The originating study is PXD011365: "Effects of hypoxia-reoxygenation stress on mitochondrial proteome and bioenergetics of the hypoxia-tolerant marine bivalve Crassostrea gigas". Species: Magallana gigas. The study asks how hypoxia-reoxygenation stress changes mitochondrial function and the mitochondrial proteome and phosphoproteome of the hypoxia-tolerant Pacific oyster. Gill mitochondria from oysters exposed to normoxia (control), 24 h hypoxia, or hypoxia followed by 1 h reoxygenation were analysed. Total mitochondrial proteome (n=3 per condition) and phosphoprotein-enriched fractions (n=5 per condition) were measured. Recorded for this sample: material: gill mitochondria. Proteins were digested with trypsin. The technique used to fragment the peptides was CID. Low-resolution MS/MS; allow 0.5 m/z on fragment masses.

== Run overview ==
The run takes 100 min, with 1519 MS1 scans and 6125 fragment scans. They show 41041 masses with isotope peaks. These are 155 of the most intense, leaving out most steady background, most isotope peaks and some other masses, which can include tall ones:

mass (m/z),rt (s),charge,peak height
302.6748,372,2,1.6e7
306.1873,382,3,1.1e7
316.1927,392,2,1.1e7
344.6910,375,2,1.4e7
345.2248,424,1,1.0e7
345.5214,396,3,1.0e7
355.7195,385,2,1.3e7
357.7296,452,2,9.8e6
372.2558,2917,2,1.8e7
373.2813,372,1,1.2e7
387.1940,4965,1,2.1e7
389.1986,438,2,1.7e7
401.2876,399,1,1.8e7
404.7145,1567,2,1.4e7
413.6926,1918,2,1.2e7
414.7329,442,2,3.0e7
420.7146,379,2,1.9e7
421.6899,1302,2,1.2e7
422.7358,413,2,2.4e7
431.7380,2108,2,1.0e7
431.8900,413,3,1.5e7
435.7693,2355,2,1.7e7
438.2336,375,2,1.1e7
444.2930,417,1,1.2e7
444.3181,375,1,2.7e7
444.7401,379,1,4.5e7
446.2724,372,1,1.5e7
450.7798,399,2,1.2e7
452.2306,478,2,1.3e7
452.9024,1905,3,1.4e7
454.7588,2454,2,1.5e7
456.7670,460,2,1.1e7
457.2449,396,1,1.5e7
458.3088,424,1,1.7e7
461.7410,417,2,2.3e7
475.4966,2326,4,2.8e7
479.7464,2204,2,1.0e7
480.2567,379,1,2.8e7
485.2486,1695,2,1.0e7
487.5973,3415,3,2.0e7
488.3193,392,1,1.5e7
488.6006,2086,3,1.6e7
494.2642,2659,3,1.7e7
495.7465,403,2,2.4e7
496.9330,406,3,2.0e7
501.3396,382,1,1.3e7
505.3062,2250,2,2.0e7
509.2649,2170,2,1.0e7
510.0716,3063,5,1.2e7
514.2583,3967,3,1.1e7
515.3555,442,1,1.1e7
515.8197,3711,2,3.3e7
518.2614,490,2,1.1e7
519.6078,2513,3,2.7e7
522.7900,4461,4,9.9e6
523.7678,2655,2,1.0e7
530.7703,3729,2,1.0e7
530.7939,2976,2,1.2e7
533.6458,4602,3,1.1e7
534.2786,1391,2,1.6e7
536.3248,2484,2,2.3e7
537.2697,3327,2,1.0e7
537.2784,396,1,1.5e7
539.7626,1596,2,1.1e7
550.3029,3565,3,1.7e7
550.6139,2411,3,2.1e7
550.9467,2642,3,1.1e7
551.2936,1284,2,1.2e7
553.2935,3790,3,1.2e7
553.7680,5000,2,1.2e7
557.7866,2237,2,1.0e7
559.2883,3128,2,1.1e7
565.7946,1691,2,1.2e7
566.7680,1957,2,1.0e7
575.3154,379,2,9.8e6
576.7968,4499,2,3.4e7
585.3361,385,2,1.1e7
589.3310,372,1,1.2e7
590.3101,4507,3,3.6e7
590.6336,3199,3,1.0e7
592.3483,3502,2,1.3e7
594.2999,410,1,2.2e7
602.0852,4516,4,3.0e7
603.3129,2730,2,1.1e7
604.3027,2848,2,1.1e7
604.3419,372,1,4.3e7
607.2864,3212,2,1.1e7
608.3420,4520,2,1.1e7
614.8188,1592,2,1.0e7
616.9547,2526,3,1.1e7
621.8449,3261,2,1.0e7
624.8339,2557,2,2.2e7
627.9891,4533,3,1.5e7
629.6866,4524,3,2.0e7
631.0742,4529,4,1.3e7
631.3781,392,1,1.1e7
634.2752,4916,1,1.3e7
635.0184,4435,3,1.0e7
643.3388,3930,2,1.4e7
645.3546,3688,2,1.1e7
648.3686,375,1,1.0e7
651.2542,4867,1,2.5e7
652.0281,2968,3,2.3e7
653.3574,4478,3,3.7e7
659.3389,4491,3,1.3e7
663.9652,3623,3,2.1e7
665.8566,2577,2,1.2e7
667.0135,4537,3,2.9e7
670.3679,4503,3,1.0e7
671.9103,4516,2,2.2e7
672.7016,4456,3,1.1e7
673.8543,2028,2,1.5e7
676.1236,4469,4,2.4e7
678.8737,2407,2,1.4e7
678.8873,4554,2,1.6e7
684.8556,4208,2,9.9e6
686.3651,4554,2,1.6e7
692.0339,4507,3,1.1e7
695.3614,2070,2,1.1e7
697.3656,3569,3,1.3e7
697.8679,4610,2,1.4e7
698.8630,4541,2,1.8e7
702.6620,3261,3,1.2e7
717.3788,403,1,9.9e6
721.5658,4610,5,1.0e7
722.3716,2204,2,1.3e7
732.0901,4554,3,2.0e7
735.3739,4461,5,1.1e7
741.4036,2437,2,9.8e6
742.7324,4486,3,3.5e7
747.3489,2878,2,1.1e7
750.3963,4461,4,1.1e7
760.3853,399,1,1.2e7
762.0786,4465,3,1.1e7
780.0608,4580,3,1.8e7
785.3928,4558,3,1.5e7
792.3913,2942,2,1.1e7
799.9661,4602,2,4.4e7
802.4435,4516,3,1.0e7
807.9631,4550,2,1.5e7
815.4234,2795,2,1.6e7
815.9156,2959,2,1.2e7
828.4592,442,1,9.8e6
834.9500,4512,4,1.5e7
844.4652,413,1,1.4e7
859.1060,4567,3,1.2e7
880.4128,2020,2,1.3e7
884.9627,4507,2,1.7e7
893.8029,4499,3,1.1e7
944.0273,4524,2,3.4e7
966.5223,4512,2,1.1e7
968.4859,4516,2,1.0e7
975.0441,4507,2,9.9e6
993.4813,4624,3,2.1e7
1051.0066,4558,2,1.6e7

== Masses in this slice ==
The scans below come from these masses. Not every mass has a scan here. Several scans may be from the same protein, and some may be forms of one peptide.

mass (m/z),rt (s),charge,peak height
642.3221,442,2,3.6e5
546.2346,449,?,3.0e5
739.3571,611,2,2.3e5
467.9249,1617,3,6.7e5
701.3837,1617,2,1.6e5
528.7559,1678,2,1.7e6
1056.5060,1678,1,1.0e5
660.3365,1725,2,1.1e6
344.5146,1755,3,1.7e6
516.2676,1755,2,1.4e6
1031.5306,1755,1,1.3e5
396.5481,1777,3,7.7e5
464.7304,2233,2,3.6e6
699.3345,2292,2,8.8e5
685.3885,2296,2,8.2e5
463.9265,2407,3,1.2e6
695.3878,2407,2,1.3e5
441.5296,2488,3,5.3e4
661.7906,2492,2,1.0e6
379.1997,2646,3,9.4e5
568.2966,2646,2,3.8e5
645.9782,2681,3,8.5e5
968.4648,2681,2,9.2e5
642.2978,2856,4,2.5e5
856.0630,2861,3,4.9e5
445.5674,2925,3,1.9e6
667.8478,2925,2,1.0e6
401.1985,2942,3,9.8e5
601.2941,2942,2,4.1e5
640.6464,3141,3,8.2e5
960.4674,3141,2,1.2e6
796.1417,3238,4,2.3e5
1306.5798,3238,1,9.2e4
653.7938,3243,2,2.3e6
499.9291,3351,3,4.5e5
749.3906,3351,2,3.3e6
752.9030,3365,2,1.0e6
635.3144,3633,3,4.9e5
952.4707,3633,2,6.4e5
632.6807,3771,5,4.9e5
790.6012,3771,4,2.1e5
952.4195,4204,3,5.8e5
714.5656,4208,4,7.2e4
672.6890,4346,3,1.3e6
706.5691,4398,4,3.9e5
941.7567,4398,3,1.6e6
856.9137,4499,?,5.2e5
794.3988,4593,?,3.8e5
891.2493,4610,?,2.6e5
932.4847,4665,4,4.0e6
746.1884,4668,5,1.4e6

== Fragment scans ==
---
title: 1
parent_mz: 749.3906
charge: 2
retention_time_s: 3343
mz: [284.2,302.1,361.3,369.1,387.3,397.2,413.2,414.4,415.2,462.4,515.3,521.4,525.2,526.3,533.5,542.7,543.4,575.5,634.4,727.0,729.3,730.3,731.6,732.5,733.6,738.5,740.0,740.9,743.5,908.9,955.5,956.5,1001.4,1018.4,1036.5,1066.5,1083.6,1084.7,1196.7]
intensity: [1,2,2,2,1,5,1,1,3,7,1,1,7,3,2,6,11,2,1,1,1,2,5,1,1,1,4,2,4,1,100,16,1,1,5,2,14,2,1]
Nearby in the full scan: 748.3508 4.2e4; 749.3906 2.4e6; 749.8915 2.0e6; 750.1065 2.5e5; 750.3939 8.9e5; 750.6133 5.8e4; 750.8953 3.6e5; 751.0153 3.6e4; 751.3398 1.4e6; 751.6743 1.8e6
Peptide: ETALQPDPALTWR
Match probability: 99%
Could also be: none in contention
From: P-type domain-containing protein (A0A8W8P450, Magallana gigas)
What each peak is: 302.1 b3, 361.3 y2, 397.2 b4-H2O, 415.2 b4, 462.4 y3, 525.2 b5-H2O, 533.5 y9-H2O++, 542.7 y9++, 543.4 b5, 743.5 y6, 955.5 y8, 956.5 y8 isotope, 1036.5 b10, 1083.6 y9, 1084.7 y9 isotope

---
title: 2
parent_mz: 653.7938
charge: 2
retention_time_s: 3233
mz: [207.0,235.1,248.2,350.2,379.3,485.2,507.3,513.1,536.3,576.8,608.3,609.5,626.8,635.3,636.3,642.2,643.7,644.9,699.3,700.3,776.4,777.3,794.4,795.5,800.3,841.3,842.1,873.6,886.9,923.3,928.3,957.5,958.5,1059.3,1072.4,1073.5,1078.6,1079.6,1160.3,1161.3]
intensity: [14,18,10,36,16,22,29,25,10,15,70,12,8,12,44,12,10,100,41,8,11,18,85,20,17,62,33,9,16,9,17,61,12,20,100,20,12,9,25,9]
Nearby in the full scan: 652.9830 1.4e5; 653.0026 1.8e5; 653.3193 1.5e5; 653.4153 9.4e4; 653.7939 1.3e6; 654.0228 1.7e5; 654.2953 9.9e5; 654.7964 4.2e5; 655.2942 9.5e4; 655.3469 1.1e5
Peptide: AYDYWTQMTK
Match probability: 99%
Could also be: none in contention
From: P-type domain-containing protein (A0A8W8P450, Magallana gigas)
What each peak is: 207.0 a2, 235.1 b2, 248.2 y2, 350.2 b3, 379.3 y3, 485.2 a4, 507.3 y4, 513.1 b4, 608.3 y5, 609.5 y5 isotope, 644.9 precursor-H2O++, 699.3 b5, 700.3 b5 isotope, 776.4 y6-H2O, 777.3 y6-NH3, 794.4 y6, 795.5 y6 isotope, 800.3 b6, 928.3 b7, 957.5 y7, 958.5 y7 isotope, 1059.3 b8, 1072.4 y8, 1073.5 y8 isotope, 1160.3 b9, 1161.3 b9 isotope

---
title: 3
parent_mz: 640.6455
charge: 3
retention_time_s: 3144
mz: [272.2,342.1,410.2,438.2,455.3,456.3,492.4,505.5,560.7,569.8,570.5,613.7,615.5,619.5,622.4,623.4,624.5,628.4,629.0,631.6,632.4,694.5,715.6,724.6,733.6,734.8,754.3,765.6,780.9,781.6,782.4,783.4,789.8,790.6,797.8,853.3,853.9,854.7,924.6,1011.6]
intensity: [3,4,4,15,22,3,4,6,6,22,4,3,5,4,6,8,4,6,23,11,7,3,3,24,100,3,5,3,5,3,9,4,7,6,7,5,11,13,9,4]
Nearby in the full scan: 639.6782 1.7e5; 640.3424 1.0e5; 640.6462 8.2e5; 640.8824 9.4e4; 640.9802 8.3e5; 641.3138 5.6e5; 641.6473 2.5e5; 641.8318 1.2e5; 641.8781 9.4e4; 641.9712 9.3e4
Peptide: GGNILPMVEPAM[+15.9949]TTTESR
Match probability: 90%
Could also be: none in contention
From: P-type domain-containing protein (A0A8W8P450, Magallana gigas)
What each peak is: 342.1 b4, 438.2 b5-NH3, 455.3 b5, 492.4 y4, 569.8 y10++, 619.5 y11++, 694.5 y6, 724.6 y13-H2O++, 733.6 y13++, 782.4 b8, 783.4 b8 isotope, 789.8 y14++

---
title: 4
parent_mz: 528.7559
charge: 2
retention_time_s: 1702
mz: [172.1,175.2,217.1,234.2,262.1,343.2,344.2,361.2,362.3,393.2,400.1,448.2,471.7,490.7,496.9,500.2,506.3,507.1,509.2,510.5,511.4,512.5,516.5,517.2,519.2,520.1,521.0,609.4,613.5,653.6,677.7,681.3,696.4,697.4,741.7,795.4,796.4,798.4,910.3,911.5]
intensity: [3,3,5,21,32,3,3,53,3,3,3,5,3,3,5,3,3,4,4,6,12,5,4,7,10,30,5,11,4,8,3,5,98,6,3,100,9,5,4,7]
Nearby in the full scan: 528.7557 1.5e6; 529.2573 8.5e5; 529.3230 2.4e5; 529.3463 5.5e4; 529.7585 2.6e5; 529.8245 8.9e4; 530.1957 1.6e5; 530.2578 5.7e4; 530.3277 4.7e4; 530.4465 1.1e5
Peptide: NFVSSEVM[+15.9949]K
Match probability: 99%
Could also be: none in contention
From: P-type domain-containing protein (A0A8W8P450, Magallana gigas)
What each peak is: 234.2 a2, 262.1 b2, 343.2 b3-H2O, 361.2 b3, 362.3 b3 isotope, 393.2 y3, 448.2 b4, 471.7 y8++, 517.2 b5-H2O, 520.1 precursor-H2O++, 609.4 y5, 696.4 y6, 697.4 y6 isotope, 795.4 y7, 796.4 y7 isotope, 910.3 b8

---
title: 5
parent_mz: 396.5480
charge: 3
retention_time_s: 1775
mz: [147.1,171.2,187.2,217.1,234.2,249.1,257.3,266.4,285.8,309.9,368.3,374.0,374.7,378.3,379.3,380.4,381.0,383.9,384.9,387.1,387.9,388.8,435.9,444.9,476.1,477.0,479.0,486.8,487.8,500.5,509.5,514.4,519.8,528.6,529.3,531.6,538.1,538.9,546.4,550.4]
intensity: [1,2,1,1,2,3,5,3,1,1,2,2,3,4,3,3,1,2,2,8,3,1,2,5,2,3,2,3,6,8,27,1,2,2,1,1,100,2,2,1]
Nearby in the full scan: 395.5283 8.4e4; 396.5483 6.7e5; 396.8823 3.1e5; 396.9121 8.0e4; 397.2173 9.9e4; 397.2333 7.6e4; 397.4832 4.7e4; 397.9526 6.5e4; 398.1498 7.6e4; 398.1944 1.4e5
Peptide: IGEEVEEKVR
Match probability: 99%
Could also be: none in contention
From: Lon protease homolog, mitochondrial (A0A8W8I0J4, Magallana gigas)
What each peak is: 380.4 y6++, 444.9 y7++, 509.5 y8++, 538.1 y9++

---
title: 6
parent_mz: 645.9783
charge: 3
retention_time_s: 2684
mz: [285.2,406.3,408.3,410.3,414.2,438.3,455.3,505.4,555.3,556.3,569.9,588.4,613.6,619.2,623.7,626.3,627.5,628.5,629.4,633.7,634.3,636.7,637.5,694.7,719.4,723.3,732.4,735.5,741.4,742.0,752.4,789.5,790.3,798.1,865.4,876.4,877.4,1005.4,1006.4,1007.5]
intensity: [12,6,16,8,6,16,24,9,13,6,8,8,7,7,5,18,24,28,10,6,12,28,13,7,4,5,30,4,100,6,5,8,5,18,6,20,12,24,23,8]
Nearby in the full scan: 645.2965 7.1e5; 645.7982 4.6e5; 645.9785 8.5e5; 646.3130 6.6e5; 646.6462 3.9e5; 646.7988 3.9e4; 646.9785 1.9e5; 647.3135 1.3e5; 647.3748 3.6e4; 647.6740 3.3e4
Compared with scan 3, the neutral mass is about 16.00 Da heavier. Shared peaks include scan 3's b5, y10++ and y11++. Moved by the same mass, divided by the ion's charge: scan 3's y13++ to 741.4, y14++ to 798.1.
Peptide: GGNILPM[+15.9949]VEPAM[+15.9949]TTTESR
Match probability: 90%
Could also be: none in contention
From: P-type domain-containing protein (A0A8W8P450, Magallana gigas)
What each peak is: 438.3 b5-NH3, 455.3 b5, 505.4 y9++, 569.9 y10++, 619.2 y11++, 732.4 y13-H2O++, 741.4 y13++, 798.1 y14++

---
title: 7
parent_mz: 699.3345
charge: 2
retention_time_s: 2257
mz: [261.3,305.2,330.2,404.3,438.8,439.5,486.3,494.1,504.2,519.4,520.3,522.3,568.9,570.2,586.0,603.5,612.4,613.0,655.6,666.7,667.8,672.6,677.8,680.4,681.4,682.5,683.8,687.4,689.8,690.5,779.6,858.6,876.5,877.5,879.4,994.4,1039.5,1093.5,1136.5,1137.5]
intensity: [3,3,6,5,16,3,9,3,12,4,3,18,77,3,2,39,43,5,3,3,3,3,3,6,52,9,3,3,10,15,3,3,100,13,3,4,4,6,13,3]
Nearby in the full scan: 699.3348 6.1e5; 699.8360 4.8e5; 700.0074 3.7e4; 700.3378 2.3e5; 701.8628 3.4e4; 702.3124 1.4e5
Peptide: SSSPYPPYDVGTK
Match probability: 99%
Could also be: none in contention
From: P-type domain-containing protein (A0A8W8P450, Magallana gigas)
What each peak is: 305.2 y3, 404.3 y4, 438.8 y8++, 504.2 b5-H2O, 519.4 y5, 522.3 b5, 568.9 y10++, 603.5 y11-H2O++, 612.4 y11++, 690.5 precursor-H2O++, 858.6 y8-H2O, 876.5 y8, 877.5 y8 isotope, 879.4 b8, 994.4 b9, 1039.5 y9, 1093.5 b10, 1136.5 y10, 1137.5 y10 isotope

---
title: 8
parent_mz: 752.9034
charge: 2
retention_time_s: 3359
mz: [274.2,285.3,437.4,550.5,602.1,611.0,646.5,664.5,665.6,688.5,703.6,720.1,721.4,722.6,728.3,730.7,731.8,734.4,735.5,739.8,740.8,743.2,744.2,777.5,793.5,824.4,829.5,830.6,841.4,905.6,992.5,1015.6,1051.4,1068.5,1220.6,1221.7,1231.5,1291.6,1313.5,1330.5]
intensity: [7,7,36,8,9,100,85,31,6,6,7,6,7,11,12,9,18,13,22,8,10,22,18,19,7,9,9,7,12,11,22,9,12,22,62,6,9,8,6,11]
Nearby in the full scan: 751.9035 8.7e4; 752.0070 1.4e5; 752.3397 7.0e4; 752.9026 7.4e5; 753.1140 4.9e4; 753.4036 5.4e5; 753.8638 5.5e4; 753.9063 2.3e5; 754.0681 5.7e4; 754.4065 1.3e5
Peptide: VNAPMSQINLYVR
Match probability: 99%
Could also be: none in contention
From: P-type domain-containing protein (A0A8W8P450, Magallana gigas)
What each peak is: 274.2 y2, 285.3 b3, 437.4 y3, 550.5 y4, 602.1 y10-H2O++, 611.0 y10++, 646.5 y11++ or y5-H2O, 664.5 y5, 665.6 y5 isotope, 703.6 y12++, 728.3 b7, 777.5 y6, 824.4 b8-NH3, 841.4 b8, 905.6 y7, 992.5 y8, 1051.4 b10-NH3, 1068.5 b10, 1220.6 y10, 1221.7 y10 isotope, 1231.5 b11, 1291.6 y11, 1313.5 b12-NH3, 1330.5 b12

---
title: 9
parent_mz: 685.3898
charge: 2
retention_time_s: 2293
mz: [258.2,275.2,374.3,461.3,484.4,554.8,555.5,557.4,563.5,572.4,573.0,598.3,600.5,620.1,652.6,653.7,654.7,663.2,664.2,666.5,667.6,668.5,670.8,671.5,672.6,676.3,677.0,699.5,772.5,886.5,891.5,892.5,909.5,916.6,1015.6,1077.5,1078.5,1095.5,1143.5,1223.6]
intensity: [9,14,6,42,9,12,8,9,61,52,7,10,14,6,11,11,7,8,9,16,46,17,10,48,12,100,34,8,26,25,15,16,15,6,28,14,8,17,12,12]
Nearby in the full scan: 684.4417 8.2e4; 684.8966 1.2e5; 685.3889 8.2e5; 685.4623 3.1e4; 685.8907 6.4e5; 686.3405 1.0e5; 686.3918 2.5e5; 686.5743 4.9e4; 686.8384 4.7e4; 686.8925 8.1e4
Peptide: LLQENTPISVQK
Match probability: 99%
Could also be: none in contention
From: Xaa-Pro aminopeptidase 1 (A0A8W8J541, Magallana gigas)
What each peak is: 258.2 y2-NH3, 275.2 y2, 374.3 y3, 461.3 y4, 484.4 b4, 557.4 y5-NH3, 563.5 y10-H2O++, 572.4 y10++, 598.3 b5, 620.1 y11-H2O++, 671.5 y6, 672.6 y6 isotope, 676.3 precursor-H2O++, 699.5 b6, 772.5 y7, 886.5 y8, 891.5 b8-H2O, 892.5 b8-NH3, 909.5 b8, 1015.6 y9, 1077.5 b10-H2O, 1078.5 b10-H2O isotope, 1095.5 b10, 1143.5 y10, 1223.6 b11

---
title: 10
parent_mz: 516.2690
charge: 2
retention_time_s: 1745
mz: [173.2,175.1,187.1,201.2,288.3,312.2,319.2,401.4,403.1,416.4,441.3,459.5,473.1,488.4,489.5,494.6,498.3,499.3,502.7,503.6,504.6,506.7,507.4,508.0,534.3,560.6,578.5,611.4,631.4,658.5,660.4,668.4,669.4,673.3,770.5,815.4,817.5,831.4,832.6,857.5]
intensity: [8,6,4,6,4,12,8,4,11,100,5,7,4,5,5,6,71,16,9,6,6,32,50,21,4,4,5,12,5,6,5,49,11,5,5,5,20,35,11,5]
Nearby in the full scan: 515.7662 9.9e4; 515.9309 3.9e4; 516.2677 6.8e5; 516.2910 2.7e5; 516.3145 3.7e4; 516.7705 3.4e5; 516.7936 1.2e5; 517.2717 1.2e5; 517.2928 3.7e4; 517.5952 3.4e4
Peptide: SLYGLGEHR
Match probability: 99%
Could also be: none in contention
From: P-type domain-containing protein (A0A8W8P450, Magallana gigas)
What each peak is: 173.2 a2, 175.1 y1, 201.2 b2, 312.2 y2, 403.1 b4-H2O, 416.4 y7++, 441.3 y3, 498.3 y4, 499.3 y4 isotope, 507.4 precursor-H2O++, 534.3 b5, 611.4 y5, 668.4 y6, 669.4 y6 isotope, 831.4 y7, 832.6 y7 isotope, 857.5 b8

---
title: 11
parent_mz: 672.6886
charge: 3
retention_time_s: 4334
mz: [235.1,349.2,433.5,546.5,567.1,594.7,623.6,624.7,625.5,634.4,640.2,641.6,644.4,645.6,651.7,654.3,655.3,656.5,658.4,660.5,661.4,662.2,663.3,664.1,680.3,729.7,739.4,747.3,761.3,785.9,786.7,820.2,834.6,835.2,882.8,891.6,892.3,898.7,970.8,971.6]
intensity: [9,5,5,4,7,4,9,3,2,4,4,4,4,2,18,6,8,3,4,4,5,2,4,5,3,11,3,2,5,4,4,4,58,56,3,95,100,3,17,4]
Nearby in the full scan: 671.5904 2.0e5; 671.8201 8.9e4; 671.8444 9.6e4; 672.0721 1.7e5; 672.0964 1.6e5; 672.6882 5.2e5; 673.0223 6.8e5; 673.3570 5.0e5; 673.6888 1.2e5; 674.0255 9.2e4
Peptide: SM[+15.9949]NPLVLIDEVDKIGSNR
Match probability: 99%
Could also be: none in contention
From: Lon protease homolog, mitochondrial (A0A8W8I0J4, Magallana gigas)
What each peak is: 235.1 b2, 349.2 b3, 546.5 y5, 567.1 y10++, 623.6 y11++, 658.4 b6, 729.7 y13++, 785.9 y14++, 834.6 y15++, 891.6 y16++

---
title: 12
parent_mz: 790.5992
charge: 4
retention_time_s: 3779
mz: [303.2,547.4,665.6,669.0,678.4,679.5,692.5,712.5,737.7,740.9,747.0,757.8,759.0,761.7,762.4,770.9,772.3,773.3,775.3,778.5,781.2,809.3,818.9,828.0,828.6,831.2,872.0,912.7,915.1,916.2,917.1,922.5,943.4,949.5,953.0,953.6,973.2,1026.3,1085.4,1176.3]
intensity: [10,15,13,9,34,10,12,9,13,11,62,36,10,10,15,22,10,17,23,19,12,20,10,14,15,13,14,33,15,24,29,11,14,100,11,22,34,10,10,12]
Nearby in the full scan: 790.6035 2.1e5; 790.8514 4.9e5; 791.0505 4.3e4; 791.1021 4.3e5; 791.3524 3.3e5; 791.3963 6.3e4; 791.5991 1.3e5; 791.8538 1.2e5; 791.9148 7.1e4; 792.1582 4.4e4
Peptide: DQAPHDADTGTNLYGHHPFYLMMEDAGR
Match probability: 99%
Could also be: none in contention
From: P-type domain-containing protein (A0A8W8P450, Magallana gigas)
What each peak is: 303.2 y3, 547.4 y5, 665.6 y11++, 669.0 b13++, 678.4 y6, 679.5 y6 isotope, 692.5 b19+++, 747.0 b20+++, 809.3 y7, 831.2 y14++, 872.0 b23+++, 912.7 y15++, 915.1 b24+++, 916.2 b17++, 917.1 y24+++, 922.5 y8, 949.5 y25+++, 973.2 y26+++, 1026.3 y17++, 1085.4 y9, 1176.3 b21++

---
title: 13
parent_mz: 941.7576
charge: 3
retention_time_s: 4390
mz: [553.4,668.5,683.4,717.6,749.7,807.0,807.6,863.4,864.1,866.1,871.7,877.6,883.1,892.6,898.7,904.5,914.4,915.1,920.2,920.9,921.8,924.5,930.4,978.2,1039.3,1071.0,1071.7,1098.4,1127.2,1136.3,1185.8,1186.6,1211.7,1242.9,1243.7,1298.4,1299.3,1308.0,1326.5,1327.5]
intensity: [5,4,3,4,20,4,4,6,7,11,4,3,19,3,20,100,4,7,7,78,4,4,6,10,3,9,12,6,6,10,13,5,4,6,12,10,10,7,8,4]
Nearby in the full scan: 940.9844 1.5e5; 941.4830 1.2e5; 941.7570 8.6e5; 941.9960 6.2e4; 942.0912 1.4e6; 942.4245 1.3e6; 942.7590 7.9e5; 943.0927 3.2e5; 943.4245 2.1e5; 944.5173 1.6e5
Peptide: IPQDTQWNDIDYM[+15.9949]DEFKDFTTGK
Match probability: 90%
Could also be: none in contention
From: P-type domain-containing protein (A0A8W8P450, Magallana gigas)
What each peak is: 553.4 y5, 683.4 b6, 749.7 y12++, 807.0 y13++, 863.4 y14++, 904.5 y22+++, 920.9 y15++, 978.2 y16++, 1071.0 y17++, 1098.4 b9, 1136.3 b18++, 1185.8 y19++, 1211.7 b10, 1242.9 y20++, 1326.5 b11, 1327.5 b11 isotope

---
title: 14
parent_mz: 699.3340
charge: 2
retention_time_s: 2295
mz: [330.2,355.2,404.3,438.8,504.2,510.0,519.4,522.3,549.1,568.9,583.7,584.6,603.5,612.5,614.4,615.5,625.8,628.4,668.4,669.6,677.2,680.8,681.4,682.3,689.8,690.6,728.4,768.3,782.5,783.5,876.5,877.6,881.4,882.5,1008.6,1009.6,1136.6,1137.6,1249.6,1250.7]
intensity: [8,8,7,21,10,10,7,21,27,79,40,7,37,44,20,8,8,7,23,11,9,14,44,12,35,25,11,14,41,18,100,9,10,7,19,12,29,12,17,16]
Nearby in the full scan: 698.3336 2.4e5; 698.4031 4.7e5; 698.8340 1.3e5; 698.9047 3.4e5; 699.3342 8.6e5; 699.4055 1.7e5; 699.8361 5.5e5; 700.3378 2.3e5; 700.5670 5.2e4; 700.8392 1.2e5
The same precursor as scan 7. The peaks in common include that scan's b5, y4, y5, y8, y8++, y10, y10++ and y11++.
Peptide: SSSPYPPYDVGTK
Match probability: 99%
Could also be: none in contention
From: P-type domain-containing protein (A0A8W8P450, Magallana gigas)
What each peak is: 404.3 y4, 438.8 y8++, 504.2 b5-H2O, 519.4 y5, 522.3 b5, 568.9 y10++, 603.5 y11-H2O++, 612.5 y11++, 689.8 precursor-H2O++, 876.5 y8, 877.6 y8 isotope, 1136.6 y10, 1137.6 y10 isotope

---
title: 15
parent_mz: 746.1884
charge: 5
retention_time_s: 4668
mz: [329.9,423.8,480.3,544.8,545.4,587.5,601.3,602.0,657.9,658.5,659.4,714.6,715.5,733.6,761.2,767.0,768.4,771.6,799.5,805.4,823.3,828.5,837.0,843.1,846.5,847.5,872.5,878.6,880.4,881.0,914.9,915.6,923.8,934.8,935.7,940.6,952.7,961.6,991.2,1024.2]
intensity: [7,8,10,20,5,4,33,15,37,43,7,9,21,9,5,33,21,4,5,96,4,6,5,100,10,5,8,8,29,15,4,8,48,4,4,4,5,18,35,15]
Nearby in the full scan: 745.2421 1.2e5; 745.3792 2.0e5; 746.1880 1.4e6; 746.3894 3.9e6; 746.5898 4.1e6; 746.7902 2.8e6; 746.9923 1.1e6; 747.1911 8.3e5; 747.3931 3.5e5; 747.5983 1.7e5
Peptide: LHGDPAAALLELLDPEQNANFLDHFLDVPIDVSK
Match probability: 90%
Could also be: none in contention
From: Lon protease homolog, mitochondrial (A0A8W8I0J4, Magallana gigas)
What each peak is: 329.9 y6++, 423.8 b9++, 480.3 b10++, 544.8 b11++, 601.3 b12++, 657.9 b13++, 658.5 y6, 659.4 y6 isotope, 715.5 b14++ or b8-H2O, 733.6 b8, 767.0 y20+++, 805.4 y21+++, 823.3 y14++, 843.1 y22+++, 846.5 b9, 847.5 b9 isotope, 872.5 y8, 880.4 y15++ or y23+++, 915.6 y16++, 923.8 y24+++, 940.6 b18-H2O++, 961.6 y25+++, 991.2 b27+++, 1024.2 b28+++

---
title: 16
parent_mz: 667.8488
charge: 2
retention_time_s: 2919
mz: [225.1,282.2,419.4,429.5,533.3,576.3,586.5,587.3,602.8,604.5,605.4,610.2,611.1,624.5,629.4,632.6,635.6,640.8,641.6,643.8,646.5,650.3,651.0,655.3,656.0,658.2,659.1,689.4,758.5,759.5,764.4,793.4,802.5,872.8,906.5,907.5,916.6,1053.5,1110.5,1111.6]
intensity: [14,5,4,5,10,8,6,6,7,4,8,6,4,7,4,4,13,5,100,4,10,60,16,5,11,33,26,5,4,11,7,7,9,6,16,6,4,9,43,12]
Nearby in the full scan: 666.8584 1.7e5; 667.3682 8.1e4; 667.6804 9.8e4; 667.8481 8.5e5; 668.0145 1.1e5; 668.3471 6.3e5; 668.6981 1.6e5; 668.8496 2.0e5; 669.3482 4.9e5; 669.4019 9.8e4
Peptide: SHGFFLLNSNAK
Match probability: 99%
Could also be: none in contention
From: P-type domain-containing protein (A0A8W8P450, Magallana gigas)
What each peak is: 225.1 b2, 282.2 b3, 419.4 y4, 533.3 y5, 576.3 b5, 624.5 y11++, 629.4 y6-NH3, 646.5 y6, 689.4 b6, 759.5 y7, 802.5 b7, 906.5 y8, 907.5 y8 isotope, 916.6 b8, 1053.5 y9, 1110.5 y10, 1111.6 y10 isotope

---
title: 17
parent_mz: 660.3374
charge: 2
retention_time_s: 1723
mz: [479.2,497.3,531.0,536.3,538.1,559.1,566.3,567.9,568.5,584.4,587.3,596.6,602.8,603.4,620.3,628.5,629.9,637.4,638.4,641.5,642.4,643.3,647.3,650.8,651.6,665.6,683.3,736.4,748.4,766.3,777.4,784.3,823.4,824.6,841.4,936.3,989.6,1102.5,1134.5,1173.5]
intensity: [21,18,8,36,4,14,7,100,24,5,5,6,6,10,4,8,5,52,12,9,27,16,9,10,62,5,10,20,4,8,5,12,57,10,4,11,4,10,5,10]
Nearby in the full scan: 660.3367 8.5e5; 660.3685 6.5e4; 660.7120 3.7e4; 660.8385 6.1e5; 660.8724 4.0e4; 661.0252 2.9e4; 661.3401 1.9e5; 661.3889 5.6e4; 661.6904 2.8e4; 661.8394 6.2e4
Peptide: GGAPTLSVTGNM[+15.9949]AK
Match probability: 99%
Could also be: none in contention
From: Lon protease homolog, mitochondrial (A0A8W8I0J4, Magallana gigas)
What each peak is: 479.2 y4 or b6-H2O, 497.3 b6, 536.3 y5, 566.3 b7-H2O, 567.9 y11++, 584.4 b7, 603.4 y12++, 620.3 y6-NH3, 637.4 y6, 638.4 y6 isotope, 651.6 precursor-H2O++, 683.3 b8, 736.4 y7, 766.3 b9-H2O, 784.3 b9, 823.4 y8, 824.6 y8 isotope, 841.4 b10, 1102.5 b12, 1134.5 y11, 1173.5 b13

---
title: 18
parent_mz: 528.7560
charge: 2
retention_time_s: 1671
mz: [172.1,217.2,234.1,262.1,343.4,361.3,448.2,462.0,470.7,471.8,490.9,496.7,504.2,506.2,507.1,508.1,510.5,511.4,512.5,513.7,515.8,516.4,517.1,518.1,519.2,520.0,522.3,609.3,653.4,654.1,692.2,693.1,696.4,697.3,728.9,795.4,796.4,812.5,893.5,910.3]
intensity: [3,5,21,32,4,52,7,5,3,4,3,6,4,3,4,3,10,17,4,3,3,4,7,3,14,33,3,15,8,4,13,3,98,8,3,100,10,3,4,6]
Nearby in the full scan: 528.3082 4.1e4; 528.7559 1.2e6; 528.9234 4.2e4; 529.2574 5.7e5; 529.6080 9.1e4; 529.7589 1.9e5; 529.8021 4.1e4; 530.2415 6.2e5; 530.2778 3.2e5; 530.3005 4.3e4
The same precursor as scan 4. The peaks in common include scan 4's b2, b3, b4, b8, y5, y6, y7 and y8++.
Peptide: NFVSSEVM[+15.9949]K
Match probability: 99%
Could also be: none in contention
From: P-type domain-containing protein (A0A8W8P450, Magallana gigas)
What each peak is: 234.1 a2, 262.1 b2, 361.3 b3, 448.2 b4, 471.8 y8++, 504.2 y4-H2O, 520.0 precursor-H2O++, 522.3 y4, 609.3 y5, 696.4 y6, 697.3 y6 isotope, 795.4 y7, 796.4 y7 isotope, 893.5 b8-NH3, 910.3 b8

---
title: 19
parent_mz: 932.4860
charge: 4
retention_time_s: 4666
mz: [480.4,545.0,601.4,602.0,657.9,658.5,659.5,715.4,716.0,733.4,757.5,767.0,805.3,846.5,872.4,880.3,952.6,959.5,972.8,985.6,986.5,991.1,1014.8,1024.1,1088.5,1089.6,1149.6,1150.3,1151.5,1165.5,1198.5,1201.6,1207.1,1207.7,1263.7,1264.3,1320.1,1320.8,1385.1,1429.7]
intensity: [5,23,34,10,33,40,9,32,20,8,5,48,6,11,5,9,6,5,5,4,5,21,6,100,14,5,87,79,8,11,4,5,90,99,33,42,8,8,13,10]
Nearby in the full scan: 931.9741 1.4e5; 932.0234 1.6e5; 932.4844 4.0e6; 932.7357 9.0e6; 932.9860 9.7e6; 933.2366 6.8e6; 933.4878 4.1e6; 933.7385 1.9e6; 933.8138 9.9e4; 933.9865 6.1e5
Same neutral mass as scan 15, in a different charge state and at about the same time. Shared peaks include scan 15's b12++, b13++, b27+++, b28+++, y6, y8, y20+++ and y21+++.
Peptide: LHGDPAAALLELLDPEQNANFLDHFLDVPIDVSK
Match probability: 90%
Could also be: none in contention
From: Lon protease homolog, mitochondrial (A0A8W8I0J4, Magallana gigas)
What each peak is: 480.4 b10++, 545.0 b11++, 601.4 b12++, 657.9 b13++, 658.5 y6, 659.5 y6 isotope, 715.4 b14++ or b8-H2O, 733.4 b8, 757.5 y7, 767.0 y20+++, 805.3 y21+++, 846.5 b9, 872.4 y8, 880.3 y15++, 952.6 b26+++, 959.5 b10, 972.8 y17++, 985.6 y9, 991.1 b27+++, 1024.1 b28+++, 1088.5 b11, 1089.6 b11 isotope, 1149.6 y20++, 1165.5 b32+++, 1201.6 b12, 1207.1 y21++, 1263.7 y22++, 1320.1 y23++, 1385.1 y24++, 1429.7 b14

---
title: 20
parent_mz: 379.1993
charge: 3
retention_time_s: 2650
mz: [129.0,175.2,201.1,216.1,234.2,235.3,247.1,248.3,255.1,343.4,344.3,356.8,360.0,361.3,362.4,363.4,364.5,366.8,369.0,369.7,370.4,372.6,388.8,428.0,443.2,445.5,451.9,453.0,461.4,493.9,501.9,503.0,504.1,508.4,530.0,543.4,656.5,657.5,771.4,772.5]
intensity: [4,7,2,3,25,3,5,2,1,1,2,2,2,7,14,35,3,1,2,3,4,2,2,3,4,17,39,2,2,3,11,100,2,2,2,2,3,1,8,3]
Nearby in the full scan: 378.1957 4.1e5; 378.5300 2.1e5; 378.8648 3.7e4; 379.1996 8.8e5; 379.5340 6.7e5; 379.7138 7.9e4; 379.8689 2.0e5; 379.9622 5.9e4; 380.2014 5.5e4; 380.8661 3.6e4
Peptide: MDIWIKDSK
Match probability: 99%
Could also be: none in contention
From: P-type domain-containing protein (A0A8W8P450, Magallana gigas)
What each peak is: 175.2 y3++, 216.1 y2-H2O, 234.2 y2, 247.1 b2, 388.8 y6++, 445.5 y7++, 451.9 b7++, 503.0 y8++

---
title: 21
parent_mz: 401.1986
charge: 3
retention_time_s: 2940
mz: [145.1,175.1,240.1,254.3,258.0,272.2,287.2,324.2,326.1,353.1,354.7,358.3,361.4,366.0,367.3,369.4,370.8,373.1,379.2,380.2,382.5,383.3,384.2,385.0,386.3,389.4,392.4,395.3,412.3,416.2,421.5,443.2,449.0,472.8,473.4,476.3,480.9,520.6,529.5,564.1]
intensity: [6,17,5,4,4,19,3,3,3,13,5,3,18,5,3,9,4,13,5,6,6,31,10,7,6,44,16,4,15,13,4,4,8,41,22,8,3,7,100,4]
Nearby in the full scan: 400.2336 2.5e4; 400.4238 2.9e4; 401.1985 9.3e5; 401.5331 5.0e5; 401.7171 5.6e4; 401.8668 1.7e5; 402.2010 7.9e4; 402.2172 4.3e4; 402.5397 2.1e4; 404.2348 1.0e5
Peptide: GSLLHSMDWR
Match probability: 99%
Could also be: none in contention
From: P-type domain-containing protein (A0A8W8P450, Magallana gigas)
What each peak is: 145.1 b2, 175.1 y1, 353.1 b4-H2O or y8+++, 361.4 y2, 412.3 b8-H2O++, 416.2 y6++, 421.5 b8++, 472.8 y7++, 476.3 y3, 529.5 y8++

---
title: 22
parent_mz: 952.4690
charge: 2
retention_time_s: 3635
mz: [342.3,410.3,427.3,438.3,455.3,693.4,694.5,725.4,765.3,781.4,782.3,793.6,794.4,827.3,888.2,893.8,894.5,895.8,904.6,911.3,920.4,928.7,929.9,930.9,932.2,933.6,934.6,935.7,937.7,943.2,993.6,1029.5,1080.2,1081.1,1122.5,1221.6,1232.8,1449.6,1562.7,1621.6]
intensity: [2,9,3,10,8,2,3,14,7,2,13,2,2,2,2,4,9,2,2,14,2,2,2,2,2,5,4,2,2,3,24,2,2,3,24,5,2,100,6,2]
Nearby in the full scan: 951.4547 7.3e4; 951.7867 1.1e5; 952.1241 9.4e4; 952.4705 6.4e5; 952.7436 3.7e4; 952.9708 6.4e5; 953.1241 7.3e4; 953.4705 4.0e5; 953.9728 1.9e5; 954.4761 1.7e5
Against scan 3, the neutral mass is about 15.99 Da lighter. Recurring here: scan 3's b5, b8 and y6. Shifted by that mass, divided by the ion's charge: that scan's y13++ to 725.4.
Peptide: GGNILPMVEPAMTTTESR
Match probability: 90%
Could also be: none in contention
From: P-type domain-containing protein (A0A8W8P450, Magallana gigas)
What each peak is: 427.3 a5, 438.3 b5-NH3, 455.3 b5, 694.5 y6, 725.4 y13++, 765.3 b8-NH3, 782.3 b8, 894.5 b9-NH3, 911.3 b9, 993.6 y9, 1122.5 y10, 1221.6 y11, 1449.6 y13, 1562.7 y14

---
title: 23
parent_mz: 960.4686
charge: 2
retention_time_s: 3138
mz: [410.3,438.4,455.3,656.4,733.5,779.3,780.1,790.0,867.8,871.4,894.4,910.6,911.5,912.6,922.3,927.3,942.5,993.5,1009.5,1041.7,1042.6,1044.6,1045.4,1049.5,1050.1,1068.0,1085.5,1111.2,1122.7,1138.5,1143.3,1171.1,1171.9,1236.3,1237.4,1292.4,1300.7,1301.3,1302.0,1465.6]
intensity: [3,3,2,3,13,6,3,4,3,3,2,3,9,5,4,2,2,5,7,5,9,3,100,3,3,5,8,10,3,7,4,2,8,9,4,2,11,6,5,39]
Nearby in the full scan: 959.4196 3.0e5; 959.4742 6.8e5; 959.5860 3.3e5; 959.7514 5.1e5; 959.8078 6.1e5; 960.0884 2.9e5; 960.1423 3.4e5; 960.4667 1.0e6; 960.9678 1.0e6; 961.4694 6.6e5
Same neutral mass as scan 3, at another charge and at about the same time. Shared peaks include that scan's b5, y13++ and y14++.
Peptide: GGNILPMVEPAM[+15.9949]TTTESR
Match probability: 85%
Could also be: GGNILPM[+15.9949]VEPAMTTTESR (5%)
The fragments leave the site open.
From: P-type domain-containing protein (A0A8W8P450, Magallana gigas)
What each peak is under the best match: 438.4 b5-NH3, 455.3 b5, 733.5 y13++, 790.0 y14++, 911.5 b9, 1009.5 y9, 1138.5 y10, 1465.6 y13

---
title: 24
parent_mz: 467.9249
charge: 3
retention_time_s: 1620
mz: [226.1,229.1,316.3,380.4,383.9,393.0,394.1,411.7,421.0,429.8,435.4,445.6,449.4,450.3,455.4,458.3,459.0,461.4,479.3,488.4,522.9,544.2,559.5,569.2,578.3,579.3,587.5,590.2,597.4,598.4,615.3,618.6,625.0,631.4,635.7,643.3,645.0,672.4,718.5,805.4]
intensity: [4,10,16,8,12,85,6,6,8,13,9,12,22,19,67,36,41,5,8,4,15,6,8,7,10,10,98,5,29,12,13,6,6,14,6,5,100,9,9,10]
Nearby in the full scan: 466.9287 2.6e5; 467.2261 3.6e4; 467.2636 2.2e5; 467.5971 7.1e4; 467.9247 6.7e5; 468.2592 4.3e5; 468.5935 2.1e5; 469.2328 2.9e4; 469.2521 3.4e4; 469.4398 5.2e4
Peptide: IDESVVKPVSSNK
Match probability: 99%
Could also be: none in contention
From: Lon protease homolog, mitochondrial (A0A8W8I0J4, Magallana gigas)
What each peak is: 229.1 b2, 316.3 y6++, 380.4 y7++, 421.0 y8-H2O++, 429.8 y8++, 435.4 y4, 479.3 y9++, 522.9 y10++, 544.2 b5, 587.5 y11++, 631.4 y6, 643.3 b6, 645.0 y12++

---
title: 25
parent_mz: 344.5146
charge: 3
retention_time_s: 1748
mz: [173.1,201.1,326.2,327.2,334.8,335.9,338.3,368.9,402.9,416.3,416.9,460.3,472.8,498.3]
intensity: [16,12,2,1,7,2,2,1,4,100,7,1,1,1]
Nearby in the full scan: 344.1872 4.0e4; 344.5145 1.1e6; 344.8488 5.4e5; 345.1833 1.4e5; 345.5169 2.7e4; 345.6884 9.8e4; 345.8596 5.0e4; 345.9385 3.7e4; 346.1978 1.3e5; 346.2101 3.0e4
Same neutral mass as scan 10, at another charge and at about the same time. The peaks in common include scan 10's b2, y4 and y7++.
Peptide: SLYGLGEHR
Match probability: 99%
Could also be: none in contention
From: P-type domain-containing protein (A0A8W8P450, Magallana gigas)
What each peak is: 173.1 a2, 201.1 b2, 334.8 y6++, 416.3 y7++, 498.3 y4

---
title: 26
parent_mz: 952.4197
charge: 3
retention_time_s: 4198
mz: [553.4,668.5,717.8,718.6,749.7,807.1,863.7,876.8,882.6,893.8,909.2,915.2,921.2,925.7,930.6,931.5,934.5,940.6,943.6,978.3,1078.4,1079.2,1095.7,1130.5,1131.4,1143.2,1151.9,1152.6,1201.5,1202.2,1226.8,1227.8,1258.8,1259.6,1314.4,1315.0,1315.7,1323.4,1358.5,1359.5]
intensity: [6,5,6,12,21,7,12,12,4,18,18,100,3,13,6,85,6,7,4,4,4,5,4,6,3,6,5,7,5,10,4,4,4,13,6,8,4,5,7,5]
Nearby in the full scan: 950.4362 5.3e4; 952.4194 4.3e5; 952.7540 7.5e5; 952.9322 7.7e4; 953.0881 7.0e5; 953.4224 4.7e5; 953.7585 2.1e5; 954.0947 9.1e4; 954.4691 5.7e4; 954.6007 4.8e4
Compared with scan 13, the neutral mass is about 31.99 Da heavier. The peaks in common include scan 13's y5, y12++, y13++, y14++ and y15++. Moved by the same mass, divided by the ion's charge: scan 13's b9 to 1130.5, b11 to 1358.5, b18++ to 1151.9, y19++ to 1201.5, y22+++ to 915.2.
Peptide: IPQDTQW[+31.9898]NDIDYM[+15.9949]DEFKDFTTGK
Match probability: 85%
Could also be: none in contention
From: P-type domain-containing protein (A0A8W8P450, Magallana gigas)
What each peak is: 553.4 y5, 749.7 y12++, 807.1 y13++, 863.7 y14++, 876.8 y21-H2O+++ or y21-NH3+++, 915.2 y22+++, 921.2 y15++, 943.6 y8, 1130.5 b9, 1131.4 b9 isotope, 1151.9 b18++, 1201.5 y19++, 1323.4 y21++, 1358.5 b11, 1359.5 b11 isotope

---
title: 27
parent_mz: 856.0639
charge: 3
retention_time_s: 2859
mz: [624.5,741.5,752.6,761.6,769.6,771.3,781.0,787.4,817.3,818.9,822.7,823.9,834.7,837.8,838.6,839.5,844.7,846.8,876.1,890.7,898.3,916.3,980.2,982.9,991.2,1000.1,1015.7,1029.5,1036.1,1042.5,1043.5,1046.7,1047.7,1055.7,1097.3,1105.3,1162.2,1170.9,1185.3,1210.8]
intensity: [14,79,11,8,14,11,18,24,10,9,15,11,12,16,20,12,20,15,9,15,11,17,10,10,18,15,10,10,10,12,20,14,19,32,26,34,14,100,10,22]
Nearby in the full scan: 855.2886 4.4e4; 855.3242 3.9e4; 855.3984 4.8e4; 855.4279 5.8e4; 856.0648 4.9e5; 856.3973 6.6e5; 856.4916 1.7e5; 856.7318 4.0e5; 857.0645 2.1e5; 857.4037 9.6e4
Peptide: ILMVETENVKDQSYEYSDQM[+15.9949]K
Match probability: 98%
Could also be: none in contention
From: Lon protease homolog, mitochondrial (A0A8W8I0J4, Magallana gigas)
What each peak is: 624.5 y5, 769.6 y12++, 781.0 y19+++, 787.4 y6, 818.9 y13++, 876.1 y14++, 890.7 b15++, 916.3 y7, 991.2 y16++, 1015.7 b17++, 1029.5 b9, 1055.7 y17++, 1105.3 y18++, 1170.9 y19++, 1210.8 b20++

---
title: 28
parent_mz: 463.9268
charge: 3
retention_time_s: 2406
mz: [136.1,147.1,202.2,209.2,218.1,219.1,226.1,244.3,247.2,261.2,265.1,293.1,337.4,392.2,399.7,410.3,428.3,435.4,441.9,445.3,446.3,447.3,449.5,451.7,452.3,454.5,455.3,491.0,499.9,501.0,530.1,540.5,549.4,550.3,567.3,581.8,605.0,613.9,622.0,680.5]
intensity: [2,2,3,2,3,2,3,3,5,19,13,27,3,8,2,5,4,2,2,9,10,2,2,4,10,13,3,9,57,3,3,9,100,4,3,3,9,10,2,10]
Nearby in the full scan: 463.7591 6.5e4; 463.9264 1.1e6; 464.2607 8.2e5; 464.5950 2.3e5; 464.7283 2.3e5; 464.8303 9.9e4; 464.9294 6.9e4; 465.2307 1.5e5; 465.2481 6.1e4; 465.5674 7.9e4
Peptide: YEVPLDTPKVTK
Match probability: 99%
Could also be: none in contention
From: P-type domain-containing protein (A0A8W8P450, Magallana gigas)
What each peak is: 147.1 y1, 265.1 a2, 293.1 b2, 337.4 y6++, 392.2 b3, 491.0 y9-H2O++, 499.9 y9++, 540.5 y10-H2O++, 549.4 y10++, 605.0 y11-H2O++

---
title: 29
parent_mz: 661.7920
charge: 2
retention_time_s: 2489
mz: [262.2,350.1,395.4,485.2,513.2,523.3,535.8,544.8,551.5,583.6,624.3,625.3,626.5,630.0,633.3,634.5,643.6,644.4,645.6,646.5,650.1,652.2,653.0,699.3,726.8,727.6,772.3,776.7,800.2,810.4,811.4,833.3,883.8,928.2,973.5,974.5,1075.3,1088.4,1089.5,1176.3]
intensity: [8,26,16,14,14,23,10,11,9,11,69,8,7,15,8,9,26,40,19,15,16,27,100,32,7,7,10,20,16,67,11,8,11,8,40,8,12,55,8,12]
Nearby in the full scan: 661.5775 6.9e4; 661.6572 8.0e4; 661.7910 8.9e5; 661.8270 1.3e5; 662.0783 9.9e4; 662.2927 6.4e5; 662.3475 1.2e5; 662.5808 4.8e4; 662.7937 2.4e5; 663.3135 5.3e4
Against scan 2, this peptide measures about 16.00 Da heavier. Recurring here: that scan's b3, b4, b5 and b6. Moved by the same mass: scan 2's b8 to 1075.3, y3 to 395.4, y4 to 523.3, y5 to 624.3, y6 to 810.4.
Peptide: AYDYWTQM[+15.9949]TK
Match probability: 99%
Could also be: none in contention
From: P-type domain-containing protein (A0A8W8P450, Magallana gigas)
What each peak is: 350.1 b3, 395.4 y3, 485.2 a4, 513.2 b4, 523.3 y4, 535.8 y8-H2O++, 544.8 y8++, 624.3 y5, 625.3 y5 isotope, 653.0 precursor-H2O++, 699.3 b5, 800.2 b6, 810.4 y6, 811.4 y6 isotope, 973.5 y7, 974.5 y7 isotope, 1075.3 b8, 1088.4 y8, 1089.5 y8 isotope

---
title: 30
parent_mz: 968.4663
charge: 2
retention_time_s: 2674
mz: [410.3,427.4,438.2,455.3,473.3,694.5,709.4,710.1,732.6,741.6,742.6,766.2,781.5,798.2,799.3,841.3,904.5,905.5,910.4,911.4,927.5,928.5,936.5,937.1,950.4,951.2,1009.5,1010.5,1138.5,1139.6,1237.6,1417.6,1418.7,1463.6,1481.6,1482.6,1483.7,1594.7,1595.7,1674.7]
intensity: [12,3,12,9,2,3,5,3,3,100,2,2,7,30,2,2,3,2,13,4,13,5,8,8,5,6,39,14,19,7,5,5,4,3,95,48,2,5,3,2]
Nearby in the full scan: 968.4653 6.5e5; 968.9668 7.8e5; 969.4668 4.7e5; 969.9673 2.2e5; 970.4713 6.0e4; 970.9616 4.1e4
Same neutral mass as scan 6, at another charge and at about the same time. The peaks in common include that scan's b5, y13++ and y14++.
Peptide: GGNILPM[+15.9949]VEPAM[+15.9949]TTTESR
Match probability: 99%
Could also be: none in contention
From: P-type domain-containing protein (A0A8W8P450, Magallana gigas)
What each peak is: 438.2 b5-NH3, 455.3 b5, 694.5 y6, 741.6 y13++, 781.5 b8-NH3, 798.2 y14++, 841.3 y7, 910.4 b9-NH3, 927.5 b9, 928.5 b9 isotope, 1009.5 y9, 1010.5 y9 isotope, 1138.5 y10, 1139.6 y10 isotope, 1237.6 y11, 1463.6 y13-H2O, 1481.6 y13, 1482.6 y13 isotope, 1594.7 y14, 1595.7 y14 isotope, 1674.7 b16

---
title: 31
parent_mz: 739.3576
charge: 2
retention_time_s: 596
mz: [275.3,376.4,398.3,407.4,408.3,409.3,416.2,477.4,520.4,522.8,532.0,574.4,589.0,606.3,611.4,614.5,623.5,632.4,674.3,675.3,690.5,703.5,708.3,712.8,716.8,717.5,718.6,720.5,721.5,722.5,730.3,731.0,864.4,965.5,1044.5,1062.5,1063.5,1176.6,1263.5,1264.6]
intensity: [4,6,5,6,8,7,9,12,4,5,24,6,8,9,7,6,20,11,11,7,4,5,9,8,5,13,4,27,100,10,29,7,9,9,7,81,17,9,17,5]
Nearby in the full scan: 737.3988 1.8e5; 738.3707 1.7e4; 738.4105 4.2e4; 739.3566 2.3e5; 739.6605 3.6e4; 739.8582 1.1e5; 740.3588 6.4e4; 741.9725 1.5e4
Peptide: LTSNPTEEETTQK
Match probability: 99%
Could also be: none in contention
From: Xaa-Pro aminopeptidase 1 (A0A8W8J541, Magallana gigas)
What each peak is: 275.3 y2, 376.4 y3, 398.3 b4-H2O, 416.2 b4, 477.4 y4, 522.8 y9-H2O++, 532.0 y9++, 589.0 y10++, 606.3 y5, 614.5 b6, 623.5 y11-H2O++, 632.4 y11++, 730.3 precursor-H2O++, 864.4 y7, 965.5 y8, 1044.5 y9-H2O, 1062.5 y9, 1063.5 y9 isotope, 1176.6 y10, 1263.5 y11, 1264.6 y11 isotope

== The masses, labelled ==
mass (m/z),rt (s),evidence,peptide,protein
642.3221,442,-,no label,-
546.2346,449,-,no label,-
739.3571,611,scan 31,LTSNPTEEETTQK,Xaa-Pro aminopeptidase 1 (A0A8W8J541)
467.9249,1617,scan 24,IDESVVKPVSSNK,"Lon protease homolog, mitochondrial (A0A8W8I0J4)"
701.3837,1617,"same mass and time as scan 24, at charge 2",IDESVVKPVSSNK,"Lon protease homolog, mitochondrial (A0A8W8I0J4)"
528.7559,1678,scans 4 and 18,NFVSSEVM[+15.9949]K,P-type domain-containing protein (A0A8W8P450)
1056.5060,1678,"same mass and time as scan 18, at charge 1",NFVSSEVM[+15.9949]K,P-type domain-containing protein (A0A8W8P450)
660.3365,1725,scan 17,GGAPTLSVTGNM[+15.9949]AK,"Lon protease homolog, mitochondrial (A0A8W8I0J4)"
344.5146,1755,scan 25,SLYGLGEHR,P-type domain-containing protein (A0A8W8P450)
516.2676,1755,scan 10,SLYGLGEHR,P-type domain-containing protein (A0A8W8P450)
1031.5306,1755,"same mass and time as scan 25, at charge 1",SLYGLGEHR,P-type domain-containing protein (A0A8W8P450)
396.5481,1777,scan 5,IGEEVEEKVR,"Lon protease homolog, mitochondrial (A0A8W8I0J4)"
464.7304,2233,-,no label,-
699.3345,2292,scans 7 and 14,SSSPYPPYDVGTK,P-type domain-containing protein (A0A8W8P450)
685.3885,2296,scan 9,LLQENTPISVQK,Xaa-Pro aminopeptidase 1 (A0A8W8J541)
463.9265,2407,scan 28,YEVPLDTPKVTK,P-type domain-containing protein (A0A8W8P450)
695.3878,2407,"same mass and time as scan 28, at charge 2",YEVPLDTPKVTK,P-type domain-containing protein (A0A8W8P450)
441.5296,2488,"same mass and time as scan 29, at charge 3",AYDYWTQM[+15.9949]TK,P-type domain-containing protein (A0A8W8P450)
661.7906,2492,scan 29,AYDYWTQM[+15.9949]TK,P-type domain-containing protein (A0A8W8P450)
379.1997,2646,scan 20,MDIWIKDSK,P-type domain-containing protein (A0A8W8P450)
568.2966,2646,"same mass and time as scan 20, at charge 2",MDIWIKDSK,P-type domain-containing protein (A0A8W8P450)
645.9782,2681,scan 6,GGNILPM[+15.9949]VEPAM[+15.9949]TTTESR,P-type domain-containing protein (A0A8W8P450)
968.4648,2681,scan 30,GGNILPM[+15.9949]VEPAM[+15.9949]TTTESR,P-type domain-containing protein (A0A8W8P450)
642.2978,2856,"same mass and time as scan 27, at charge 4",ILMVETENVKDQSYEYSDQM[+15.9949]K,"Lon protease homolog, mitochondrial (A0A8W8I0J4)"
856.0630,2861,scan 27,ILMVETENVKDQSYEYSDQM[+15.9949]K,"Lon protease homolog, mitochondrial (A0A8W8I0J4)"
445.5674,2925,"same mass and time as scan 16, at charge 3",SHGFFLLNSNAK,P-type domain-containing protein (A0A8W8P450)
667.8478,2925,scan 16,SHGFFLLNSNAK,P-type domain-containing protein (A0A8W8P450)
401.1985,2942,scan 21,GSLLHSMDWR,P-type domain-containing protein (A0A8W8P450)
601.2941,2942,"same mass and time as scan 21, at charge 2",GSLLHSMDWR,P-type domain-containing protein (A0A8W8P450)
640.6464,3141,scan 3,GGNILPMVEPAM[+15.9949]TTTESR,P-type domain-containing protein (A0A8W8P450)
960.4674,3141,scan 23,GGNILPMVEPAM[+15.9949]TTTESR (site uncertain),P-type domain-containing protein (A0A8W8P450)
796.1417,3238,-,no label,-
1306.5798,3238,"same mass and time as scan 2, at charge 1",AYDYWTQMTK,P-type domain-containing protein (A0A8W8P450)
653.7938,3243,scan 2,AYDYWTQMTK,P-type domain-containing protein (A0A8W8P450)
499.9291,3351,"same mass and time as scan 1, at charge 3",ETALQPDPALTWR,P-type domain-containing protein (A0A8W8P450)
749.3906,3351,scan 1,ETALQPDPALTWR,P-type domain-containing protein (A0A8W8P450)
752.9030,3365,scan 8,VNAPMSQINLYVR,P-type domain-containing protein (A0A8W8P450)
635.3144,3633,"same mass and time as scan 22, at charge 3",GGNILPMVEPAMTTTESR,P-type domain-containing protein (A0A8W8P450)
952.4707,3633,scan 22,GGNILPMVEPAMTTTESR,P-type domain-containing protein (A0A8W8P450)
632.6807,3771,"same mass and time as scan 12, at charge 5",DQAPHDADTGTNLYGHHPFYLMMEDAGR,P-type domain-containing protein (A0A8W8P450)
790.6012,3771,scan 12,DQAPHDADTGTNLYGHHPFYLMMEDAGR,P-type domain-containing protein (A0A8W8P450)
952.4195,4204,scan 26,IPQDTQW[+31.9898]NDIDYM[+15.9949]DEFKDFTTGK,P-type domain-containing protein (A0A8W8P450)
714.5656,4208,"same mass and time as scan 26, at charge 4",IPQDTQW[+31.9898]NDIDYM[+15.9949]DEFKDFTTGK,P-type domain-containing protein (A0A8W8P450)
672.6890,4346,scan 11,SM[+15.9949]NPLVLIDEVDKIGSNR,"Lon protease homolog, mitochondrial (A0A8W8I0J4)"
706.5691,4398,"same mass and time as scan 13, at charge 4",IPQDTQWNDIDYM[+15.9949]DEFKDFTTGK,P-type domain-containing protein (A0A8W8P450)
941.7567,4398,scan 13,IPQDTQWNDIDYM[+15.9949]DEFKDFTTGK,P-type domain-containing protein (A0A8W8P450)
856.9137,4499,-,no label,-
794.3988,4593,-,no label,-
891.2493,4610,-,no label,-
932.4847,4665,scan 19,LHGDPAAALLELLDPEQNANFLDHFLDVPIDVSK,"Lon protease homolog, mitochondrial (A0A8W8I0J4)"
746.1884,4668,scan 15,LHGDPAAALLELLDPEQNANFLDHFLDVPIDVSK,"Lon protease homolog, mitochondrial (A0A8W8I0J4)"

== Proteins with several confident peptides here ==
- Scans 1, 2, 3, 4, 6, 7, 8, 10, 12, 13, 14, 16, 18, 20, 21, 22, 23, 25, 26, 28, 29 and 30: 13 peptides of P-type domain-containing protein (A0A8W8P450, Magallana gigas). These scans cover residues 198-209, 270-288, 296-348, 413-435, 468-489, 512-521, 807-837 and 883-891 of its 952 residues.
- Scans 5, 11, 15, 17, 19, 24 and 27: 6 peptides of Lon protease homolog, mitochondrial (A0A8W8I0J4, Magallana gigas). These scans cover residues 311-344, 432-441, 635-686 and 848-861 of its 1007 residues.
- Scans 9 and 31: 2 peptides of Xaa-Pro aminopeptidase 1 (A0A8W8J541, Magallana gigas). These scans cover residues 976-988 and 1052-1063 of its 1396 residues.